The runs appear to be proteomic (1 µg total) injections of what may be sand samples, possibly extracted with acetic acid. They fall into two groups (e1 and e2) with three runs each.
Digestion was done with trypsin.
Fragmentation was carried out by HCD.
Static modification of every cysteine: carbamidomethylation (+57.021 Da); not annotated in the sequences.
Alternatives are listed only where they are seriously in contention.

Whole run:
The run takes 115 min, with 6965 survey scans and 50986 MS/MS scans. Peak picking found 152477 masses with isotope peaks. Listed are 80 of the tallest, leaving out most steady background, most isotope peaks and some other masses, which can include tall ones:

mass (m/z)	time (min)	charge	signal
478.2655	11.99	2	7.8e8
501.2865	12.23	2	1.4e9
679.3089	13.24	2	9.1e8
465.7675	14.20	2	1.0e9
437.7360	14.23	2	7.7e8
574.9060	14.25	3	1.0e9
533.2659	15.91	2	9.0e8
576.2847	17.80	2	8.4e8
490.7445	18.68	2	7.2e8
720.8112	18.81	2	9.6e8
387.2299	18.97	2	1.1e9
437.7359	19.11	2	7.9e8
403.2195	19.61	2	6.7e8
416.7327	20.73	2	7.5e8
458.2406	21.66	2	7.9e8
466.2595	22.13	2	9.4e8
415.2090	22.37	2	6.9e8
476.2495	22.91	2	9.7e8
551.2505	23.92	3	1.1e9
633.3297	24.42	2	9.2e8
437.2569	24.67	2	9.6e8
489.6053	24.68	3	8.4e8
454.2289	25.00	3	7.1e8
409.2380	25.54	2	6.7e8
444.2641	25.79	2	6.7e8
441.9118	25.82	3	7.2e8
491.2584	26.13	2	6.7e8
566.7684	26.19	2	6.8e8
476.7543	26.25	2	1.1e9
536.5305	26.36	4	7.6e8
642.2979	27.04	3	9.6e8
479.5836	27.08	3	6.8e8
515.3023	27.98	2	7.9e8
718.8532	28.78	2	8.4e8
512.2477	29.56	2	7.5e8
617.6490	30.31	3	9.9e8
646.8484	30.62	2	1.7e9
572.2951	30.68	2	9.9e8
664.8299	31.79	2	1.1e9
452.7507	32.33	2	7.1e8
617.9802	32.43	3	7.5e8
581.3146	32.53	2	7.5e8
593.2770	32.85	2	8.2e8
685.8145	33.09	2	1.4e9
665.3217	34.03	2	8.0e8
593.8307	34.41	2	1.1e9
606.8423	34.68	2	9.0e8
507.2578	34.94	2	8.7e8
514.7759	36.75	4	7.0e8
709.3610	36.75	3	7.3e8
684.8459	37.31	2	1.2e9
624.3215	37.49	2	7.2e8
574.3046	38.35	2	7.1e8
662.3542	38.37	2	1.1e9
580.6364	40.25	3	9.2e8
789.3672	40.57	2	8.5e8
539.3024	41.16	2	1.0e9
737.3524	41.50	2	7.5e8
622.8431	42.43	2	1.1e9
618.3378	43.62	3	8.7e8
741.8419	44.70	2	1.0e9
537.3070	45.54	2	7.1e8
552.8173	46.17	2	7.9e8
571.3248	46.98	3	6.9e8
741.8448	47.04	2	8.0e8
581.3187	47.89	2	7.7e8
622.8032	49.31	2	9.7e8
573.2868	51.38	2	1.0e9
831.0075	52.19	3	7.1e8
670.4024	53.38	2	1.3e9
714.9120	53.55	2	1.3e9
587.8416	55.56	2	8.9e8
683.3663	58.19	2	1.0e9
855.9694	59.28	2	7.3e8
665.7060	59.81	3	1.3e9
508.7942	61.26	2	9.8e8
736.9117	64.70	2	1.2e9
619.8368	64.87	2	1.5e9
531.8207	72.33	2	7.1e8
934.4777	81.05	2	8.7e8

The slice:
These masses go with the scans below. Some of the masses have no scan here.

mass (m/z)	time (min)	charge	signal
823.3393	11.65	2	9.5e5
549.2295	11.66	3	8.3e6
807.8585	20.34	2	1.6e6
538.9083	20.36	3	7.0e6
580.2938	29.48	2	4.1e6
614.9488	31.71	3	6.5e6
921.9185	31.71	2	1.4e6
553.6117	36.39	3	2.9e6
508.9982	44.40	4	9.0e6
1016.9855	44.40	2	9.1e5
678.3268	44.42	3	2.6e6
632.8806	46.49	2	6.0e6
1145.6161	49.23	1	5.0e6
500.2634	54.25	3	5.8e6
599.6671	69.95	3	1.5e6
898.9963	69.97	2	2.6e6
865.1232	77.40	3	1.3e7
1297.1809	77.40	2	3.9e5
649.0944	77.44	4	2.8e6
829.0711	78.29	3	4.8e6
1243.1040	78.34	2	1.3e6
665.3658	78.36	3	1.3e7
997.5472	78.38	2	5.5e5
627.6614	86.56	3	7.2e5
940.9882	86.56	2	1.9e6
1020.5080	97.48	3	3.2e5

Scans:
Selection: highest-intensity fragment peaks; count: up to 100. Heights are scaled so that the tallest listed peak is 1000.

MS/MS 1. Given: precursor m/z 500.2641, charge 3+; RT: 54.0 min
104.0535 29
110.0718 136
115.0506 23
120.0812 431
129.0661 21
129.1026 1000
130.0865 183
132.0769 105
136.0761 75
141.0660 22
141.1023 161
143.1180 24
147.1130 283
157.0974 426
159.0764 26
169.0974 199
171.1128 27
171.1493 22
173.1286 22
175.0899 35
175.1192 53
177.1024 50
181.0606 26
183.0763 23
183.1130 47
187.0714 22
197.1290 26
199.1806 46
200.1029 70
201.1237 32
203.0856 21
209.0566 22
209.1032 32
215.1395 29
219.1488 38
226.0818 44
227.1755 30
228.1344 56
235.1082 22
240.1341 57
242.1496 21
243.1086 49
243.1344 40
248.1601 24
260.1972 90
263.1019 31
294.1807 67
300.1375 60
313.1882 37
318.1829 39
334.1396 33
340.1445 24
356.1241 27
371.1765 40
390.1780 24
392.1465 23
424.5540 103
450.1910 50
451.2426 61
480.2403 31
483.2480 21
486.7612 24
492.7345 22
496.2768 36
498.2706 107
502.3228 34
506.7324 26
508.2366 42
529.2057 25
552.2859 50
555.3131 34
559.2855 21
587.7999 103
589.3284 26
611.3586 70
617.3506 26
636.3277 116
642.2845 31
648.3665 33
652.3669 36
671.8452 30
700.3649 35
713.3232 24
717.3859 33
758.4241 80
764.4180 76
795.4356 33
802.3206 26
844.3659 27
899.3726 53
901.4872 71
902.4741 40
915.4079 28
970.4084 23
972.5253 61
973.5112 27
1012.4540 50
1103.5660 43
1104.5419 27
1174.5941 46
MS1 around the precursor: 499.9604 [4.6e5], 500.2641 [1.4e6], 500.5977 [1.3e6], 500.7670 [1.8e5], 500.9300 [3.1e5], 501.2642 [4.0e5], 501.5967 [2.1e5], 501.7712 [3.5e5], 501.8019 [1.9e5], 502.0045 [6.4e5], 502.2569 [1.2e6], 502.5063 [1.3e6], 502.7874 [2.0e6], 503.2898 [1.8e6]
Proposed sequence: GVAPAMAHFDELLK - confident, 99%
Peak annotations: 147.1130 [y(1)] | 260.1972 [y(2)] | 502.3228 [y(4)] | 617.3506 [y(5)] | 764.4180 [y(6)] | 901.4872 [y(7)] | 451.2426 [y(7)^2] | 972.5253 [y(8)] | 486.7612 [y(8)^2] | 1103.5660 [y(9)] | 552.2859 [y(9)^2] | 1174.5941 [y(10)] | 587.7999 [y(10)^2] | 636.3277 [y(11)^2] | 424.5540 [y(11)^3] | 671.8452 [y(12)^2] | 157.0974 [b(2)] | 228.1344 [b(3)] | 130.0865 [y(1)-17] | 129.1026 [a(2)] | 141.1023 [int(AP-28)] | 143.1180 [int(VA-28)] | 169.0974 [int(AP)] | 171.1128 [int(VA)] | 175.0899 [int(AM-28)] | 199.1806 [int(LL-28)] | 203.0856 [int(AM)] | 209.1032 [int(AH)] | 215.1395 [int(EL-28)] | 227.1755 [int(LL)] | 235.1082 [int(FD-28)] | 240.1341 [int(APA)] | 243.1344 [int(EL)] | 263.1019 [int(FD)] | 300.1375 [int(PAM)] | 340.1445 [int(MAH)] | 371.1765 [int(APAM)] | 392.1465 [int(FDE)] | 508.2366 [int(PAMAH)] | 529.2057 [int(HFDE)] | 104.0535 [imm M] | 110.0718 [imm H] | 120.0812 [imm F]

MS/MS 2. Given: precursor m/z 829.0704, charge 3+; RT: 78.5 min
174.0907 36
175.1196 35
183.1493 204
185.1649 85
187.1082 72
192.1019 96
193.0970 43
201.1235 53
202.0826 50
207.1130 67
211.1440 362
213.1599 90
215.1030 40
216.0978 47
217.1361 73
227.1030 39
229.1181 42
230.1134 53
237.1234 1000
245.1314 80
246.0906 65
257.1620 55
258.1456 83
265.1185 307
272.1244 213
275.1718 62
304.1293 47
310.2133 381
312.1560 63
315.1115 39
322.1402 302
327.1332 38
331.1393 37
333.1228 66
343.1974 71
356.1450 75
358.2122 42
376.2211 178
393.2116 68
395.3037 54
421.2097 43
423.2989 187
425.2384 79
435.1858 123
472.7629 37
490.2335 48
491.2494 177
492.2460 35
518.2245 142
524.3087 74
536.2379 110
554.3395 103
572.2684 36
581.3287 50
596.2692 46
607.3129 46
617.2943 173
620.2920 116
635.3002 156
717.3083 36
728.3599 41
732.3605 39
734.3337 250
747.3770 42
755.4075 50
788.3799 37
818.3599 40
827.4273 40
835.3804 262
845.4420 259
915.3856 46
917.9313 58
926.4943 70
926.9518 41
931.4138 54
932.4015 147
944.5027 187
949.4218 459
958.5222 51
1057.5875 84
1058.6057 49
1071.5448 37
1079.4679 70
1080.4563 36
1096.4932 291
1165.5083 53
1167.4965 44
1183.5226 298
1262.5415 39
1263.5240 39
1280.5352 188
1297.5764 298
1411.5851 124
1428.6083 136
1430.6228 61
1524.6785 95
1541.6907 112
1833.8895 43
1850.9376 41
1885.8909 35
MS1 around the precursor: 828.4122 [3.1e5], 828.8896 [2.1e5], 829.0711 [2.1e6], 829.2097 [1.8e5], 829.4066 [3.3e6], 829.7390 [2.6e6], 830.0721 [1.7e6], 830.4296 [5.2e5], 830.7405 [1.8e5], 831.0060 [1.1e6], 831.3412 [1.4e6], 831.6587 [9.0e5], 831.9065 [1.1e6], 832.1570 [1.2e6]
Proposed sequence: TYGVDVPLVLMNSFNTNEDTQK - confident, 99%
Peak annotations: 275.1718 [y(2)] | 376.2211 [y(3)] | 491.2494 [y(4)] | 620.2920 [y(5)] | 734.3337 [y(6)] | 835.3804 [y(7)] | 949.4218 [y(8)] | 1096.4932 [y(9)] | 1183.5226 [y(10)] | 1297.5764 [y(11)] | 1428.6083 [y(12)] | 1541.6907 [y(13)] | 265.1185 [b(2)] | 322.1402 [b(3)] | 421.2097 [b(4)] | 536.2379 [b(5)] | 635.3002 [b(6)] | 732.3605 [b(7)] | 845.4420 [b(8)] | 944.5027 [b(9)] | 1057.5875 [b(10)] | 257.1620 [y(2)-18] | 258.1456 [y(2)-17] | 358.2122 [y(3)-18] | 717.3083 [y(6)-17] | 818.3599 [y(7)-17] | 931.4138 [y(8)-18] | 932.4015 [y(8)-17] | 1079.4679 [y(9)-17] | 1165.5083 [y(10)-18] | 1280.5352 [y(11)-17] | 1411.5851 [y(12)-17] | 1524.6785 [y(13)-17] | 1833.8895 [y(16)-17] | 304.1293 [b(3)-18] | 518.2245 [b(5)-18] | 617.2943 [b(6)-18] | 827.4273 [b(8)-18] | 926.4943 [b(9)-18] | 237.1234 [a(2)] | 393.2116 [a(4)] | 607.3129 [a(6)] | 183.1493 [int(PL-28)] | 185.1649 [int(LV-28)] | 187.1082 [int(VD-28)] | 202.0826 [int(NS)] | 211.1440 [int(PL)] | 213.1599 [int(LV)] | 215.1030 [int(VD)] | 216.0978 [int(NT)] | 217.1361 [int(LM-28)] | 230.1134 [int(TQ)] | 245.1314 [int(LM)] | 246.0906 [int(MN)] | 272.1244 [int(GVD)] | 310.2133 [int(VPL)] | 312.1560 [int(DVP)] | 315.1115 [int(MNS-18)] | 333.1228 [int(MNS)] | 423.2989 [int(PLVL)] | 425.2384 [int(DVPL)] | 435.1858 [int(YGVD)] | 554.3395 [int(PLVLM)]

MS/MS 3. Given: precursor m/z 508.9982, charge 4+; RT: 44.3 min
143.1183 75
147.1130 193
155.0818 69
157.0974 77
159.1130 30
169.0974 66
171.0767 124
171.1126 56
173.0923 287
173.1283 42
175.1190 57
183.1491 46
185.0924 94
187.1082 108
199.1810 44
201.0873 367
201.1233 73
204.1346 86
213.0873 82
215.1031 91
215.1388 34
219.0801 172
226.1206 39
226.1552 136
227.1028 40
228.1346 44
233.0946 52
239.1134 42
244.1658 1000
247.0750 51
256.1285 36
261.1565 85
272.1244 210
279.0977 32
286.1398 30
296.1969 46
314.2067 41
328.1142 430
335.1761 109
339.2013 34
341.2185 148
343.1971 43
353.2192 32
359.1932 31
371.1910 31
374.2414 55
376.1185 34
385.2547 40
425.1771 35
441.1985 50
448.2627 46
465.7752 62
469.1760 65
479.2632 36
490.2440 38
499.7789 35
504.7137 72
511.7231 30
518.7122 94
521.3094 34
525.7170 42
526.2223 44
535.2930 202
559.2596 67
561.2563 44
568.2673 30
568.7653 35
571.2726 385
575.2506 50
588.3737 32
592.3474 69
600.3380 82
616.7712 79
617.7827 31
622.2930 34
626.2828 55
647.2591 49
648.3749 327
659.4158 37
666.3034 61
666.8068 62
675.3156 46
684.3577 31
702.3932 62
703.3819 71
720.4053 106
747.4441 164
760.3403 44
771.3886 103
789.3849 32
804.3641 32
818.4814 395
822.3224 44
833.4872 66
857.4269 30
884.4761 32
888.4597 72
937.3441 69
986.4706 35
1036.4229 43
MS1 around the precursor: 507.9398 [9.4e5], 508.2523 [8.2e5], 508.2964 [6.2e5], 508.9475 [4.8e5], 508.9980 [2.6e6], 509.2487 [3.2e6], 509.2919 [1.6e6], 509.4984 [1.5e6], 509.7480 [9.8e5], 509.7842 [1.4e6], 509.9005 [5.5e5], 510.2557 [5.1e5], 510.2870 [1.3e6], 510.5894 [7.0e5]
Proposed sequence: VDMEDAHTHLLSLPDDPK - confident, 99%
Peak annotations: 147.1130 [y(1)] | 244.1658 [y(2)] | 359.1932 [y(3)] | 571.2726 [y(5)] | 286.1398 [y(5)^2] | 684.3577 [y(6)] | 771.3886 [y(7)] | 884.4761 [y(8)] | 215.1031 [b(2)] | 1036.4229 [b(9)] | 518.7122 [b(9)^2] | 575.2506 [b(10)^2] | 675.3156 [b(12)^2] | 226.1552 [y(2)-18] | 666.3034 [b(12)-18^2] | 187.1082 [a(2)] | 296.1969 [int(LLS-18)] | 314.2067 [int(LLS)] | 328.1142 [int(PDD)] | 376.1185 [int(DME)] | 425.1771 [int(DAHT)] | 441.1985 [int(LPDD)] | 666.8068 [b(12)-18^2 M+1]

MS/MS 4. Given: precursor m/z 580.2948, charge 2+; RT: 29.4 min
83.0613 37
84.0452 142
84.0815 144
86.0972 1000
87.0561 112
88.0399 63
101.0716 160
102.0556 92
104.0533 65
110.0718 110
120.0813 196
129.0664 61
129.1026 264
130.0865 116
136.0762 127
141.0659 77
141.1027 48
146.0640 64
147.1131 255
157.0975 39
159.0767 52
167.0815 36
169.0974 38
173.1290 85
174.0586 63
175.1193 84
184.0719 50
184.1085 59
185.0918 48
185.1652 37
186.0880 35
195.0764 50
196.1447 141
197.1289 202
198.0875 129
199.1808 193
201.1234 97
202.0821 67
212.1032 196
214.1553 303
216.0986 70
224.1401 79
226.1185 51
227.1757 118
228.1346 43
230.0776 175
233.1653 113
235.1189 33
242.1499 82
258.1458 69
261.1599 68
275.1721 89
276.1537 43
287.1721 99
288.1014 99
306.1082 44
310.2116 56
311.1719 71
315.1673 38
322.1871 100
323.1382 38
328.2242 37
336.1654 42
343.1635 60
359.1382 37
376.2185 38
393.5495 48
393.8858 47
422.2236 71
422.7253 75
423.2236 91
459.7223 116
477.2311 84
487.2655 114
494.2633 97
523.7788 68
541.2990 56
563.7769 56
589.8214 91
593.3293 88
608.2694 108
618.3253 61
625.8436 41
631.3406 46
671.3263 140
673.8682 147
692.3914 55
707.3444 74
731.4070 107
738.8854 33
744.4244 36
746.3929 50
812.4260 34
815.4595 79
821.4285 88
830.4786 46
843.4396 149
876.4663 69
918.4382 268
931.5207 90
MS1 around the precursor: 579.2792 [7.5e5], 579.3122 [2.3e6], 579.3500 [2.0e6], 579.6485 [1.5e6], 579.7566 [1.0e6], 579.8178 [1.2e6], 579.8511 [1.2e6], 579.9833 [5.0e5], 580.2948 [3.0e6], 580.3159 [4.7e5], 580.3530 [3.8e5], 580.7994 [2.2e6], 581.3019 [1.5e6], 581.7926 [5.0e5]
Proposed sequence: QLPNVMSDGAK - confident, 99%
Peak annotations: 147.1131 [y(1)] | 275.1721 [y(3)] | 477.2311 [y(5)] | 608.2694 [y(6)] | 707.3444 [y(7)] | 918.4382 [y(9)] | 459.7223 [y(9)^2] | 242.1499 [b(2)] | 129.1026 [y(1)-18] | 130.0865 [y(1)-17] | 201.1234 [y(2)-17] | 258.1458 [y(3)-17] | 224.1401 [b(2)-18] | 101.0716 [a(1)] | 214.1553 [a(2)] | 311.1719 [int(PNV)] | 84.0452 [imm Q-17] | 84.0815 [imm K-17] | 86.0972 [imm L/I] | 87.0561 [imm N] | 88.0399 [imm D] | 104.0533 [imm M]
Probable co-eluting peptide: LLTVINQTQK/2 at m/z 579.35, with 227.1757 [b(2)] | 328.2242 [b(3)] | 376.2185 [y(3)] | 618.3253 [y(5)] | 731.4070 [y(6)] | 830.4786 [y(7)] | 931.5207 [y(8)]

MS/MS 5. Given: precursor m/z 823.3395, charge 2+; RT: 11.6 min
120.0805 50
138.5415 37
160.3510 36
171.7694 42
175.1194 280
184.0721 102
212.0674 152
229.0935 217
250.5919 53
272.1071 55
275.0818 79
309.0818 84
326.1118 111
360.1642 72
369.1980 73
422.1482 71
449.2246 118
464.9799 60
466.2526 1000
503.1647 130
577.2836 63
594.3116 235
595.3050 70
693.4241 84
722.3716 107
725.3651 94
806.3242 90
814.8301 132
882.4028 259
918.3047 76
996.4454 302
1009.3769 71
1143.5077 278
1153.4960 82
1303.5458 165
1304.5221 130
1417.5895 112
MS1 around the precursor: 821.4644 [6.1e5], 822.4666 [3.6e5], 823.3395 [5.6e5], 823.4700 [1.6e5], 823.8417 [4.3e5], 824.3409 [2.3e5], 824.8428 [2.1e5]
Proposed sequence: NNNCFNCQQPGHR - confident, 99%
Peak annotations: 175.1194 [y(1)] | 369.1980 [y(3)] | 466.2526 [y(4)] | 594.3116 [y(5)] | 722.3716 [y(6)] | 882.4028 [y(7)] | 996.4454 [y(8)] | 1143.5077 [y(9)] | 1303.5458 [y(10)] | 1417.5895 [y(11)] | 229.0935 [b(2)] | 503.1647 [b(4)] | 449.2246 [y(4)-17] | 577.2836 [y(5)-17] | 212.0674 [b(2)-17] | 326.1118 [b(3)-17] | 814.8301 [precursor-17^2] | 275.0818 [int(NC)] | 422.1482 [int(NCF)] | 120.0805 [imm F]

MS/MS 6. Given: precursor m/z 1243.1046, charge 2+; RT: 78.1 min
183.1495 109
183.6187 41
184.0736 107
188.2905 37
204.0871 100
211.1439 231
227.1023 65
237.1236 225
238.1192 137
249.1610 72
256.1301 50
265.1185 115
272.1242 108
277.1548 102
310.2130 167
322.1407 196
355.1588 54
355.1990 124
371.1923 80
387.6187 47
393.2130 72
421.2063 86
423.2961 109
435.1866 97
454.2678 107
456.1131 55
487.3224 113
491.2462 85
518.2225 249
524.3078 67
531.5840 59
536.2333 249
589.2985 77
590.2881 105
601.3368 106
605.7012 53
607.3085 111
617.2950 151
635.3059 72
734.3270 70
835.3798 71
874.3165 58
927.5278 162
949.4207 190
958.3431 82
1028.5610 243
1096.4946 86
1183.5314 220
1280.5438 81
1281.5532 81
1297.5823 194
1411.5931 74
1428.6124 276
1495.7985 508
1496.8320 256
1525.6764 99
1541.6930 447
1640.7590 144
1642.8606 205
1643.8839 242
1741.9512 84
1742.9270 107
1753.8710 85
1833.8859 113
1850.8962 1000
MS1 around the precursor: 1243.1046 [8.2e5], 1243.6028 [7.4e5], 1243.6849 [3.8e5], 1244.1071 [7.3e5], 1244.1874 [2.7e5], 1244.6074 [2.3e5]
The same neutral mass as scan 2, in a different charge state and at about the same time. Recurring here: scan 2's y(6), y(7), y(8), y(9), y(10), y(11), y(12) and y(13).
Proposed sequence: TYGVDVPLVLMNSFNTNEDTQK - confident, 99%
Peak annotations: 491.2462 [y(4)] | 734.3270 [y(6)] | 835.3798 [y(7)] | 949.4207 [y(8)] | 1096.4946 [y(9)] | 1183.5314 [y(10)] | 1297.5823 [y(11)] | 1428.6124 [y(12)] | 1541.6930 [y(13)] | 1640.7590 [y(14)] | 1753.8710 [y(15)] | 1850.8962 [y(16)] | 265.1185 [b(2)] | 322.1407 [b(3)] | 421.2063 [b(4)] | 536.2333 [b(5)] | 635.3059 [b(6)] | 1280.5438 [y(11)-17] | 1411.5931 [y(12)-17] | 1833.8859 [y(16)-17] | 518.2225 [b(5)-18] | 617.2950 [b(6)-18] | 237.1236 [a(2)] | 393.2130 [a(4)] | 607.3085 [a(6)] | 183.1495 [int(PL-28)] | 211.1439 [int(PL)] | 272.1242 [int(GVD)] | 310.2130 [int(VPL)] | 371.1923 [int(GVDV)] | 423.2961 [int(PLVL)] | 435.1866 [int(YGVD)] | 1281.5532 [y(11)-17 M+1]

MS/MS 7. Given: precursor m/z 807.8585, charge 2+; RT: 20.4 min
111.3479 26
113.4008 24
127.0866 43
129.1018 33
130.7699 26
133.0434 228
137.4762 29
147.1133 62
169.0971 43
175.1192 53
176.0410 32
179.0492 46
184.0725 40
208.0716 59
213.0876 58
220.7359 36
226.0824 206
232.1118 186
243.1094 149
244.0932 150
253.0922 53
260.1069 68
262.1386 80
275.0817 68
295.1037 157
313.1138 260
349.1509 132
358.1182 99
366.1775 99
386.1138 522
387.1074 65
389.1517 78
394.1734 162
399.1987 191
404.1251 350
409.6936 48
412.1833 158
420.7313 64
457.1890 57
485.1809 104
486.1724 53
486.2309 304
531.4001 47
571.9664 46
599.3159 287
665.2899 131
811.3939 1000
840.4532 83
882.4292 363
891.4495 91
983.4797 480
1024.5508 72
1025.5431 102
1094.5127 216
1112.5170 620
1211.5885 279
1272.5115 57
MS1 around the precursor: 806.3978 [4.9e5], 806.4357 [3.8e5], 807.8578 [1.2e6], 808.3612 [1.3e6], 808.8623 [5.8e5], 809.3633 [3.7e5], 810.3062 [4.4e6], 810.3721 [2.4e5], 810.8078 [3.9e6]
Proposed sequence: ENCVETAPDLSHDK - confident, 99%
Peak annotations: 147.1133 [y(1)] | 262.1386 [y(2)] | 399.1987 [y(3)] | 486.2309 [y(4)] | 599.3159 [y(5)] | 811.3939 [y(7)] | 882.4292 [y(8)] | 983.4797 [y(9)] | 1112.5170 [y(10)] | 1211.5885 [y(11)] | 244.0932 [b(2)] | 404.1251 [b(3)] | 129.1018 [y(1)-18] | 1094.5127 [y(10)-18] | 226.0824 [b(2)-18] | 386.1138 [b(3)-18] | 485.1809 [b(4)-18] | 169.0971 [int(AP)] | 213.0876 [int(PD)] | 232.1118 [int(CV-28)] | 253.0922 [int(HD)] | 260.1069 [int(CV)] | 275.0817 [int(NC)] | 389.1517 [int(CVE)] | 665.2899 [int(PDLSHD)] | 133.0434 [imm C(cam)]

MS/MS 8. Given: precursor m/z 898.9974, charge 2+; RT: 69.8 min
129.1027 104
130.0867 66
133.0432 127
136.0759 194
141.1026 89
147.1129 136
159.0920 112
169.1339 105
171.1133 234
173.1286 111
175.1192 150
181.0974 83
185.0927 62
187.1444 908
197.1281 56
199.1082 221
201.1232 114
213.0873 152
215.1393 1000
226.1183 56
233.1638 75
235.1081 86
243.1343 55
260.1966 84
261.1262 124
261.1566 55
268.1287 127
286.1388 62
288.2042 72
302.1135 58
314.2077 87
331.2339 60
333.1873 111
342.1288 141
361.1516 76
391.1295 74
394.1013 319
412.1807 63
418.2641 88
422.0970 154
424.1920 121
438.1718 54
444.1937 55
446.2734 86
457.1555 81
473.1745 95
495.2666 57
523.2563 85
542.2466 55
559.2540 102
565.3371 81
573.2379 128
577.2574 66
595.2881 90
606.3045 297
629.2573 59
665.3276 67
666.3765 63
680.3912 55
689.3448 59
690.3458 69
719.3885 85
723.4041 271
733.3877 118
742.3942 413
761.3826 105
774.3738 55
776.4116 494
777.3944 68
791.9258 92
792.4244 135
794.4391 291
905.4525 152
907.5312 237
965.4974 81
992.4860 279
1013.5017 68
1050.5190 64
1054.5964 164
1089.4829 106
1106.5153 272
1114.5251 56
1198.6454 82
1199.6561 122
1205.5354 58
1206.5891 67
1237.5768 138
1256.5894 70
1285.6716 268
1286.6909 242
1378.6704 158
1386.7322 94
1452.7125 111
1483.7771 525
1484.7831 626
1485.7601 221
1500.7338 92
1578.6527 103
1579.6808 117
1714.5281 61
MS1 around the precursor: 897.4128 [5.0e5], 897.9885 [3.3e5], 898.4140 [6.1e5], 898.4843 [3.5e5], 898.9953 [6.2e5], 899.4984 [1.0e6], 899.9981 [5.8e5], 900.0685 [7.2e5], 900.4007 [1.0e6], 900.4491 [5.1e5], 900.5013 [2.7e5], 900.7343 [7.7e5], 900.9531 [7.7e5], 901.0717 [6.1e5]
Proposed sequence: TIVPTSGSFLAGTFSALK - confident, 99%
Peak annotations: 147.1129 [y(1)] | 260.1966 [y(2)] | 331.2339 [y(3)] | 418.2641 [y(4)] | 565.3371 [y(5)] | 666.3765 [y(6)] | 723.4041 [y(7)] | 794.4391 [y(8)] | 907.5312 [y(9)] | 1054.5964 [y(10)] | 1198.6454 [y(12)] | 1285.6716 [y(13)] | 1386.7322 [y(14)] | 1483.7771 [y(15)] | 742.3942 [y(15)^2] | 791.9258 [y(16)^2] | 215.1393 [b(2)] | 314.2077 [b(3)] | 129.1027 [y(1)-18] | 130.0867 [y(1)-17] | 733.3877 [y(15)-18^2] | 197.1281 [b(2)-18] | 187.1444 [a(2)] | 268.1287 [int(PTS-18)] | 286.1388 [int(PTS)] | 577.2574 [int(PTSGSF)] | 792.4244 [y(16)^2 M+1] | 1484.7831 [y(15) M+1]

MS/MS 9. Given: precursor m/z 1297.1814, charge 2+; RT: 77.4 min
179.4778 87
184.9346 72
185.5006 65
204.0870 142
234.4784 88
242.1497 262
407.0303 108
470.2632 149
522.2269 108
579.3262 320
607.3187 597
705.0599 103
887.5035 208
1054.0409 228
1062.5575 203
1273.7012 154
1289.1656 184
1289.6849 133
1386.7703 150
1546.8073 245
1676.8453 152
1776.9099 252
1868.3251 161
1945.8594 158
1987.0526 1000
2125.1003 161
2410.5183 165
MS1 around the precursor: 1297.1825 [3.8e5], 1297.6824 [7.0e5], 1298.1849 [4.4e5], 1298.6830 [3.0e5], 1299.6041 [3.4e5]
Proposed sequence: LQVEHPITECITGIDIVQQMLR - fairly confident, 90%
Peak annotations: 887.5035 [y(7)] | 1273.7012 [y(11)] | 1386.7703 [y(12)] | 1546.8073 [y(13)] | 1776.9099 [y(15)] | 1987.0526 [y(17)] | 1062.5575 [y(18)^2] | 242.1497 [b(2)] | 470.2632 [b(4)] | 607.3187 [b(5)] | 1054.0409 [y(18)-17^2] | 579.3262 [a(5)]

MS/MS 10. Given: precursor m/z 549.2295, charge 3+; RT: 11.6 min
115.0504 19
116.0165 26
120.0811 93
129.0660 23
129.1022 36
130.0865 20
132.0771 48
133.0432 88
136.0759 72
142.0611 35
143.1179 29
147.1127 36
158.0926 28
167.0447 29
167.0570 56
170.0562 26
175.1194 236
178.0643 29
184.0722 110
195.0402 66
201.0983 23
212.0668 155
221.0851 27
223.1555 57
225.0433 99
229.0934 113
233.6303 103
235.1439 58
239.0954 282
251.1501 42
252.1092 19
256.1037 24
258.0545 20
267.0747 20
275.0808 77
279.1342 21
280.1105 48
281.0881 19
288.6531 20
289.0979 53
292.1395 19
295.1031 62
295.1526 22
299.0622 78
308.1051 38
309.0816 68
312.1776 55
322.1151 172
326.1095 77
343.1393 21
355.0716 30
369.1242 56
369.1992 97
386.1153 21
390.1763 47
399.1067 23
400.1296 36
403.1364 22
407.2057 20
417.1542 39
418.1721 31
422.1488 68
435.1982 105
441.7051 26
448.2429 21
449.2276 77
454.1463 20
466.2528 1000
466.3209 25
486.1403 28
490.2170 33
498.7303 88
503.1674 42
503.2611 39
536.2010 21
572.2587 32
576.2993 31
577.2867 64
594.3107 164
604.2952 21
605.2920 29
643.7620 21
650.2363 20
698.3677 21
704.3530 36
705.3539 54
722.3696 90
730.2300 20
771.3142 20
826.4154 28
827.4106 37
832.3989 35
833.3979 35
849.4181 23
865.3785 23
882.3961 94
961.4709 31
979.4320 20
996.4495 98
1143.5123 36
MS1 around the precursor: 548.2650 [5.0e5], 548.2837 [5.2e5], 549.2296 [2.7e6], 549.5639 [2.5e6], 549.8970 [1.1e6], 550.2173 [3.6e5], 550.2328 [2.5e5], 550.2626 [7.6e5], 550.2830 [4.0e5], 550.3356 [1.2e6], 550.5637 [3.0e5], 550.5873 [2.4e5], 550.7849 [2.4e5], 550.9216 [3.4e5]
The same neutral mass as scan 5, at another charge and at about the same time. Recurring here: scan 5's y(1), y(3), y(4), y(5), y(6), y(7), y(8) and y(9).
Proposed sequence: NNNCFNCQQPGHR - confident, 99%
Peak annotations: 175.1194 [y(1)] | 312.1776 [y(2)] | 369.1992 [y(3)] | 466.2528 [y(4)] | 233.6303 [y(4)^2] | 594.3107 [y(5)] | 722.3696 [y(6)] | 882.3961 [y(7)] | 441.7051 [y(7)^2] | 996.4495 [y(8)] | 498.7303 [y(8)^2] | 1143.5123 [y(9)] | 572.2587 [y(9)^2] | 229.0934 [b(2)] | 343.1393 [b(3)] | 503.1674 [b(4)] | 650.2363 [b(5)] | 158.0926 [y(1)-17] | 295.1526 [y(2)-17] | 448.2429 [y(4)-18] | 449.2276 [y(4)-17] | 577.2867 [y(5)-17] | 865.3785 [y(7)-17] | 490.2170 [y(8)-17^2] | 643.7620 [y(10)-17^2] | 212.0668 [b(2)-17] | 326.1095 [b(3)-17] | 486.1403 [b(4)-17] | 201.0983 [a(2)] | 275.0808 [int(NC)] | 280.1105 [int(CF-28)] | 289.0979 [int(CQ)] | 292.1395 [int(PGH)] | 308.1051 [int(CF)] | 417.1542 [int(CQQ)] | 422.1488 [int(NCF)] | 120.0811 [imm F] | 133.0432 [imm C(cam)]

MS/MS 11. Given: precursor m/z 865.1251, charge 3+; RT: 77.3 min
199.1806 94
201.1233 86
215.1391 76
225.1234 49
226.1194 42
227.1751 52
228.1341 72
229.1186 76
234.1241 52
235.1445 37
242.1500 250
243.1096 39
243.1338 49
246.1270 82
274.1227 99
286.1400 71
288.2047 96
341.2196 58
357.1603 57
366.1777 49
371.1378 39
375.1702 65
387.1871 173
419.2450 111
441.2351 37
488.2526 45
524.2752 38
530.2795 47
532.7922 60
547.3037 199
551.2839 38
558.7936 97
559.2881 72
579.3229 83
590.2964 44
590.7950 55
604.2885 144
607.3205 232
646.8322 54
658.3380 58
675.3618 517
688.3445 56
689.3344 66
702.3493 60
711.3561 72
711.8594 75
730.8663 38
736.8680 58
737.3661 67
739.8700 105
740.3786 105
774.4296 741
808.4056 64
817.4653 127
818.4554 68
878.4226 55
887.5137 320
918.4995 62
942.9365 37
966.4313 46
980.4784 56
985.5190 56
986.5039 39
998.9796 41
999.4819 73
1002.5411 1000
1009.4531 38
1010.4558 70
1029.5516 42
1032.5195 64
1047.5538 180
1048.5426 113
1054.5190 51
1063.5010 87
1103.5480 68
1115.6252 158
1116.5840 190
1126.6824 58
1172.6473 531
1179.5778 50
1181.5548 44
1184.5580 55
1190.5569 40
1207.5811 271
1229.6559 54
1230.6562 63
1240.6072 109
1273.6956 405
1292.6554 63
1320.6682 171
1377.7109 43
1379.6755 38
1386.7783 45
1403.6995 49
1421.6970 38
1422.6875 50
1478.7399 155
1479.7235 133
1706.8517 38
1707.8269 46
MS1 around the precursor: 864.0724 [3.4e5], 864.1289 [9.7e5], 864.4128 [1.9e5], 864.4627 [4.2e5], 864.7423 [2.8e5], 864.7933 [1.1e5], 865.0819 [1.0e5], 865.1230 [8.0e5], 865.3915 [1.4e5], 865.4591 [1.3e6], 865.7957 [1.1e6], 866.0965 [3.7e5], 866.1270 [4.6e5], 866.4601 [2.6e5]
Same neutral mass as scan 9, at another charge and at about the same time. The peaks in common include scan 9's b(2), b(5), y(7), y(11) and y(12).
Proposed sequence: LQVEHPITECITGIDIVQQMLR - confident, 99%
Peak annotations: 288.2047 [y(2)] | 419.2450 [y(3)] | 547.3037 [y(4)] | 675.3618 [y(5)] | 774.4296 [y(6)] | 887.5137 [y(7)] | 1002.5411 [y(8)] | 1115.6252 [y(9)] | 1172.6473 [y(10)] | 1273.6956 [y(11)] | 1386.7783 [y(12)] | 242.1500 [b(2)] | 341.2196 [b(3)] | 607.3205 [b(5)] | 817.4653 [b(7)] | 918.4995 [b(8)] | 1047.5538 [b(9)] | 524.2752 [b(9)^2] | 1207.5811 [b(10)] | 604.2885 [b(10)^2] | 1320.6682 [b(11)] | 1421.6970 [b(12)] | 711.3561 [b(12)^2] | 1478.7399 [b(13)] | 739.8700 [b(13)^2] | 1706.8517 [b(15)] | 530.2795 [y(4)-17] | 658.3380 [y(5)-17] | 985.5190 [y(8)-17] | 225.1234 [b(2)-17] | 590.2964 [b(5)-17] | 1190.5569 [b(10)-17] | 1403.6995 [b(12)-18] | 702.3493 [b(12)-18^2] | 730.8663 [b(13)-18^2] | 579.3229 [a(5)] | 1179.5778 [a(10)] | 201.1233 [int(VE-28)] | 215.1391 [int(IT)] | 228.1341 [int(QV)] | 229.1186 [int(VE)] | 246.1270 [int(CI-28)] | 274.1227 [int(CI)] | 286.1400 [int(GID)] | 357.1603 [int(CIT-18)] | 366.1777 [int(VEH)] | 375.1702 [int(CIT)] | 387.1871 [int(TGID)] | 441.2351 [int(PITE)] | 711.8594 [b(12)^2 M+1]

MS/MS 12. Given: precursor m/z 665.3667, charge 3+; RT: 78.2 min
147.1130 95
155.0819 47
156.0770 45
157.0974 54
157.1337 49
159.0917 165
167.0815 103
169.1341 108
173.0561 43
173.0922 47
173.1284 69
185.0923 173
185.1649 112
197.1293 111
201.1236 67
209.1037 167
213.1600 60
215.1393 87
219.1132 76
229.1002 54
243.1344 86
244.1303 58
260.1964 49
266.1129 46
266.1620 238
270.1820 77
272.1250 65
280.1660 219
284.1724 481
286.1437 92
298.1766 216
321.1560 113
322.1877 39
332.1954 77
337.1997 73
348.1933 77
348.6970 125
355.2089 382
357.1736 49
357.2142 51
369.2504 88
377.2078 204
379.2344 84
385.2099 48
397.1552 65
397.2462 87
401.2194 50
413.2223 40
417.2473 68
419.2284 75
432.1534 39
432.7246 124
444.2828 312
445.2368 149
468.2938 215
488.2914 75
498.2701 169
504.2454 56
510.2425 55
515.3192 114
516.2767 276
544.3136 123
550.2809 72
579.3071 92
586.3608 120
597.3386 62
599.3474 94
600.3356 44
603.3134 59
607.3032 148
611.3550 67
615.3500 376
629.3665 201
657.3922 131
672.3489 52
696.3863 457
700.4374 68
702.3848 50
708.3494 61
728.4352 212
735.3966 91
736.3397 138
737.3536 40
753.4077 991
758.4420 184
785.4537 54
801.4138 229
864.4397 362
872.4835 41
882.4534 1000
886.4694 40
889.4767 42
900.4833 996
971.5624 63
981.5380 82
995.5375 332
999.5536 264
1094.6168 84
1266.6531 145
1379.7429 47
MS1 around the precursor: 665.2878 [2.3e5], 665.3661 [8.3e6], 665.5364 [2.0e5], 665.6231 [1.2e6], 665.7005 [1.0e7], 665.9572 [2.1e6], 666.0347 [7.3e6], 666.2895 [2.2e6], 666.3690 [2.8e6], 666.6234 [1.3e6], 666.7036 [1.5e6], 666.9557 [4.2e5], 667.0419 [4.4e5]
Proposed sequence: VPSIFAIGDVIEGPMLAHK - fairly confident, 90%; PVSIFAIGDVIEGPMLAHK - doubtful, 5%
Peak annotations, taking the likeliest candidate: 147.1130 [y(1)] | 284.1724 [y(2)] | 355.2089 [y(3)] | 468.2938 [y(4)] | 696.3863 [y(6)] | 348.6970 [y(6)^2] | 753.4077 [y(7)] | 377.2078 [y(7)^2] | 882.4534 [y(8)] | 995.5375 [y(9)] | 498.2701 [y(9)^2] | 1266.6531 [y(12)] | 1379.7429 [y(13)] | 197.1293 [b(2)] | 397.2462 [b(4)] | 544.3136 [b(5)] | 615.3500 [b(6)] | 728.4352 [b(7)] | 785.4537 [b(8)] | 900.4833 [b(9)] | 999.5536 [b(10)] | 266.1620 [y(2)-18] | 337.1997 [y(3)-18] | 864.4397 [y(8)-18] | 432.7246 [y(8)-18^2] | 379.2344 [b(4)-18] | 597.3386 [b(6)-18] | 981.5380 [b(10)-18] | 169.1341 [a(2)] | 369.2504 [a(4)] | 700.4374 [a(7)] | 872.4835 [a(9)] | 971.5624 [a(10)] | 155.0819 [int(GP)] | 157.0974 [int(PS-28)] | 167.0815 [int(PS-18)] | 173.0561 [int(GD)] | 173.1284 [int(SI-28)] | 185.0923 [int(PS)] | 185.1649 [int(VI-28)] | 201.1236 [int(SI)] | 209.1037 [int(AH)] | 213.1600 [int(VI)] | 215.1393 [int(IE-28)] | 219.1132 [int(FA)] | 229.1002 [int(PM)] | 243.1344 [int(IE)] | 272.1250 [int(GDV)] | 280.1660 [int(PSI-18)] | 298.1766 [int(PSI)] | 322.1877 [int(LAH)] | 332.1954 [int(IFA)] | 348.1933 [int(SIF)] | 385.2099 [int(IGDV)] | 413.2223 [int(PMLA)] | 419.2284 [int(SIFA)] | 550.2809 [int(PMLAH)] | 629.3665 [int(PSIFAI)]

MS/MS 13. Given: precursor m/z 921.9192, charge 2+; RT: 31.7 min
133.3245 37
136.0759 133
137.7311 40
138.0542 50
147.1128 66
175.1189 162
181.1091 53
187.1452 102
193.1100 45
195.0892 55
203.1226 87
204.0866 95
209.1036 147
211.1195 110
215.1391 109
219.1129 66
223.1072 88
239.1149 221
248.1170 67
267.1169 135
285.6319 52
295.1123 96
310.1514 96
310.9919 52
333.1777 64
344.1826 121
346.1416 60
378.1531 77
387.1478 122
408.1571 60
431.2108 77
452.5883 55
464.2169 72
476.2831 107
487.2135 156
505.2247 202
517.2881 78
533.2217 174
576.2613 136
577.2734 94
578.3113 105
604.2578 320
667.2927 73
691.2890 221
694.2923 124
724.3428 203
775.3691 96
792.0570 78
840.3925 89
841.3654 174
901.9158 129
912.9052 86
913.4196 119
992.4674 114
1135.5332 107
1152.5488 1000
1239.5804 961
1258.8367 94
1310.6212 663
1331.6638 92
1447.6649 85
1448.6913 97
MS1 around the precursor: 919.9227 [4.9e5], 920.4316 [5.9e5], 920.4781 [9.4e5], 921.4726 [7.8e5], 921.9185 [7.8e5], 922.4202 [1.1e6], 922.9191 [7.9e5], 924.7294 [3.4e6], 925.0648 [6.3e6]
Proposed sequence: YMTHASPTLFNSGTCR - confident, 99%
Peak annotations: 175.1189 [y(1)] | 694.2923 [y(6)] | 841.3654 [y(7)] | 1152.5488 [y(10)] | 1239.5804 [y(11)] | 1310.6212 [y(12)] | 1447.6649 [y(13)] | 724.3428 [y(13)^2] | 840.3925 [y(15)^2] | 295.1123 [b(2)] | 533.2217 [b(4)] | 604.2578 [b(5)] | 691.2890 [b(6)] | 1135.5332 [y(10)-17] | 378.1531 [b(3)-18] | 667.2927 [b(12)-17^2] | 267.1169 [a(2)] | 505.2247 [a(4)] | 576.2613 [a(5)] | 912.9052 [precursor-18^2] | 181.1091 [int(HA-28)] | 187.1452 [int(TL-28)] | 209.1036 [int(HA)] | 211.1195 [int(TH-28)] | 215.1391 [int(TL)] | 239.1149 [int(TH)] | 310.1514 [int(THA)] | 136.0759 [imm Y]

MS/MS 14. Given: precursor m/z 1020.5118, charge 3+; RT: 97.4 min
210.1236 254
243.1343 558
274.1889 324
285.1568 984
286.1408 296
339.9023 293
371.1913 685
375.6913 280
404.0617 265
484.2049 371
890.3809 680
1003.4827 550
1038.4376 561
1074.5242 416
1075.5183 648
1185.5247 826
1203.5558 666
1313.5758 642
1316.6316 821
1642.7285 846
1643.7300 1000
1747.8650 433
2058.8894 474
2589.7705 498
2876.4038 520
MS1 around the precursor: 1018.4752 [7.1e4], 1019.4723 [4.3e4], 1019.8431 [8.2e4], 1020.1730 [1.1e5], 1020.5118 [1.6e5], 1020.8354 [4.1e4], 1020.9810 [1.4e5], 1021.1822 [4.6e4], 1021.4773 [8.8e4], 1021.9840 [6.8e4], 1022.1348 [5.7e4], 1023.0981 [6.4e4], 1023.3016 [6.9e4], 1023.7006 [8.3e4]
Proposed sequence: LEQVASDNSIGTLAENVIEALNEDEEVR selected as M+2 - fairly confident, 85%; another sequence or form - doubtful, 15%
Peak annotations: 274.1889 [y(2)] | 890.3809 [y(7)] | 1003.4827 [y(8)] | 1074.5242 [y(9)] | 1203.5558 [y(10)] | 1316.6316 [y(11)] | 243.1343 [b(2)] | 371.1913 [b(3)] | 1185.5247 [y(10)-18] | 1075.5183 [y(9) M+1]

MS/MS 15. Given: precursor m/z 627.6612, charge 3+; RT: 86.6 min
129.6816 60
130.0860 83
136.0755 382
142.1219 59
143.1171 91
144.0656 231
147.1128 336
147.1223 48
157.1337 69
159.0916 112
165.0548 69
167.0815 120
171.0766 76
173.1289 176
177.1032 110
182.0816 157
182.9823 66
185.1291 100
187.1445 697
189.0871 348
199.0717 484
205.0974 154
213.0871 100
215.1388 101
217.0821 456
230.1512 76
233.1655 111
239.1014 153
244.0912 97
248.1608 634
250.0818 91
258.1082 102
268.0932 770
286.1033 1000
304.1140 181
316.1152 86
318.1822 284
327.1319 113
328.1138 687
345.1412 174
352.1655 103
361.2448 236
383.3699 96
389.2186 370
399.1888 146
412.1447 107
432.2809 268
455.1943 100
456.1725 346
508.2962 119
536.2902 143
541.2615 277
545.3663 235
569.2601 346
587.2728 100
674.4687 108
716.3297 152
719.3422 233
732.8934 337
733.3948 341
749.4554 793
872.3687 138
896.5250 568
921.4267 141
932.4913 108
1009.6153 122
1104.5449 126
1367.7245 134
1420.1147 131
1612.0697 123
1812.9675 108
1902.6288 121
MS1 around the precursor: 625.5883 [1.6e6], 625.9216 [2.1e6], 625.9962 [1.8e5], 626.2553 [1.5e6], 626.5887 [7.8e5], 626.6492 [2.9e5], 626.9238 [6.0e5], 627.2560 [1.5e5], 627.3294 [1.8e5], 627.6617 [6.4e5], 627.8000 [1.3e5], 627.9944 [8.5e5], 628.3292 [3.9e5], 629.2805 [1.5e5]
Proposed sequence: DTSLPN(+0.98)DQLFGFLAITK - fairly confident, 85%; DTSLPNDQ(+0.98)LFGFLAITK - doubtful, 10%
Peak annotations, taking the likeliest candidate: 147.1128 [y(1)] | 248.1608 [y(2)] | 361.2448 [y(3)] | 432.2809 [y(4)] | 545.3663 [y(5)] | 749.4554 [y(7)] | 896.5250 [y(8)] | 1009.6153 [y(9)] | 1367.7245 [y(12)] | 732.8934 [y(13)^2] | 217.0821 [b(2)] | 304.1140 [b(3)] | 872.3687 [b(8)] | 130.0860 [y(1)-17] | 230.1512 [y(2)-18] | 199.0717 [b(2)-18] | 286.1033 [b(3)-18] | 399.1888 [b(4)-18] | 189.0871 [a(2)] | 157.1337 [int(LA-28)] | 177.1032 [int(FG-28)] | 185.1291 [int(LA)] | 187.1445 [int(IT-28)] | 205.0974 [int(FG)] | 213.0871 [int(PN(+0.98))] | 215.1388 [int(IT)] | 244.0912 [int(DQ)] | 318.1822 [int(LFG)] | 328.1138 [int(PN(+0.98)D)] | 352.1655 [int(FGF)] | 389.2186 [int(QLF)] | 456.1725 [int(PN(+0.98)DQ)] | 569.2601 [int(PN(+0.98)DQL)] | 716.3297 [int(PN(+0.98)DQLF)] | 733.3948 [y(13)^2 M+1]

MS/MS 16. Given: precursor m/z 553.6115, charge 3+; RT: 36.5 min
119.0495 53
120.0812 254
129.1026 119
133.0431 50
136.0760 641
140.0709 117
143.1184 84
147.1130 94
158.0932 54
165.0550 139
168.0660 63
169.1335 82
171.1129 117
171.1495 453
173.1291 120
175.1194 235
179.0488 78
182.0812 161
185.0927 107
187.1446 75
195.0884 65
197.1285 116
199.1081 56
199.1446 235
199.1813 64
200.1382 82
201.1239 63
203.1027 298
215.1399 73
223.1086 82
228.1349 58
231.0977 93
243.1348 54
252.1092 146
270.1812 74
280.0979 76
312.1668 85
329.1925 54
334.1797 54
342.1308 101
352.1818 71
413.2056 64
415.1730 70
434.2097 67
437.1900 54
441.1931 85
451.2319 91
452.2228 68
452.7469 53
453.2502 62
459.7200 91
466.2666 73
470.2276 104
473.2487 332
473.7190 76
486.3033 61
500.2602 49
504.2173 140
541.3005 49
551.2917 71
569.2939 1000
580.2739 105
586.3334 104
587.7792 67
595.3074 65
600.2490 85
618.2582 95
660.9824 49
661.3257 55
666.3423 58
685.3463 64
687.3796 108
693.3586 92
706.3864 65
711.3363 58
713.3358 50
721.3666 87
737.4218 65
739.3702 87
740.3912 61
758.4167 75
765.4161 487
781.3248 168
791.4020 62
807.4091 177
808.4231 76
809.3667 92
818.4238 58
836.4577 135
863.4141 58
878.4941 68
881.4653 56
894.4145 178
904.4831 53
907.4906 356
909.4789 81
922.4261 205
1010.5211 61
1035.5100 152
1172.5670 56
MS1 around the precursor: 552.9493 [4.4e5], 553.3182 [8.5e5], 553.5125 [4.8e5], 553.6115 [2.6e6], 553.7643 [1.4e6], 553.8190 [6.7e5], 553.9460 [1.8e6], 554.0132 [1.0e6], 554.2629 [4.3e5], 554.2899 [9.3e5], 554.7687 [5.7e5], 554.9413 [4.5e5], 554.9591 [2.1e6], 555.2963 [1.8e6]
Proposed sequence: KPEDVPVLYNHGGAY - confident, 99%
Peak annotations: 182.0812 [y(1)] | 504.2173 [y(5)] | 618.2582 [y(6)] | 781.3248 [y(7)] | 894.4145 [y(8)] | 595.3074 [y(11)^2] | 470.2276 [b(4)] | 569.2939 [b(5)] | 666.3423 [b(6)] | 765.4161 [b(7)] | 878.4941 [b(8)] | 739.3702 [b(14)^2] | 1172.5670 [y(11)-17] | 452.2228 [b(4)-18] | 551.2917 [b(5)-18] | 541.3005 [a(5)] | 737.4218 [a(7)] | 252.1092 [int(HGG)] | 342.1308 [int(PED)] | 415.1730 [int(YNH)] | 136.0760 [imm Y]

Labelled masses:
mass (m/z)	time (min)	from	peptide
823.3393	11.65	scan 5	NNNCFNCQQPGHR
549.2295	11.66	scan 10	NNNCFNCQQPGHR
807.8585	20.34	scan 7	ENCVETAPDLSHDK
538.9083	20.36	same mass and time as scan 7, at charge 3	ENCVETAPDLSHDK
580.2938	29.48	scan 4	QLPNVMSDGAK
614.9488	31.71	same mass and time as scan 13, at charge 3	YMTHASPTLFNSGTCR
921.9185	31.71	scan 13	YMTHASPTLFNSGTCR
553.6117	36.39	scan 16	KPEDVPVLYNHGGAY
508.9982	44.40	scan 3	VDMEDAHTHLLSLPDDPK
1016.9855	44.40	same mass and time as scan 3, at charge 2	VDMEDAHTHLLSLPDDPK
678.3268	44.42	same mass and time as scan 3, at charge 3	VDMEDAHTHLLSLPDDPK
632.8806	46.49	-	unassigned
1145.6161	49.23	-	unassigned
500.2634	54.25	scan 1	GVAPAMAHFDELLK
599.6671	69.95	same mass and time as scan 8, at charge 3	TIVPTSGSFLAGTFSALK
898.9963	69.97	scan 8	TIVPTSGSFLAGTFSALK
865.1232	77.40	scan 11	LQVEHPITECITGIDIVQQMLR
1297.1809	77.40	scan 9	LQVEHPITECITGIDIVQQMLR
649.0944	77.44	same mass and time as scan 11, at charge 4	LQVEHPITECITGIDIVQQMLR
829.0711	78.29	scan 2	TYGVDVPLVLMNSFNTNEDTQK
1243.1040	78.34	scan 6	TYGVDVPLVLMNSFNTNEDTQK
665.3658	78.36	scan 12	VPSIFAIGDVIEGPMLAHK
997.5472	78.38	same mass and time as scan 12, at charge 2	VPSIFAIGDVIEGPMLAHK
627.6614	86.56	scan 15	DTSLPN(+0.98)DQLFGFLAITK (site uncertain)
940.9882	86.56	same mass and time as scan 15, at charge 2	DTSLPN(+0.98)DQLFGFLAITK (site uncertain)
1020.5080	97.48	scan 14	LEQVASDNSIGTLAENVIEALNEDEEVR selected as M+2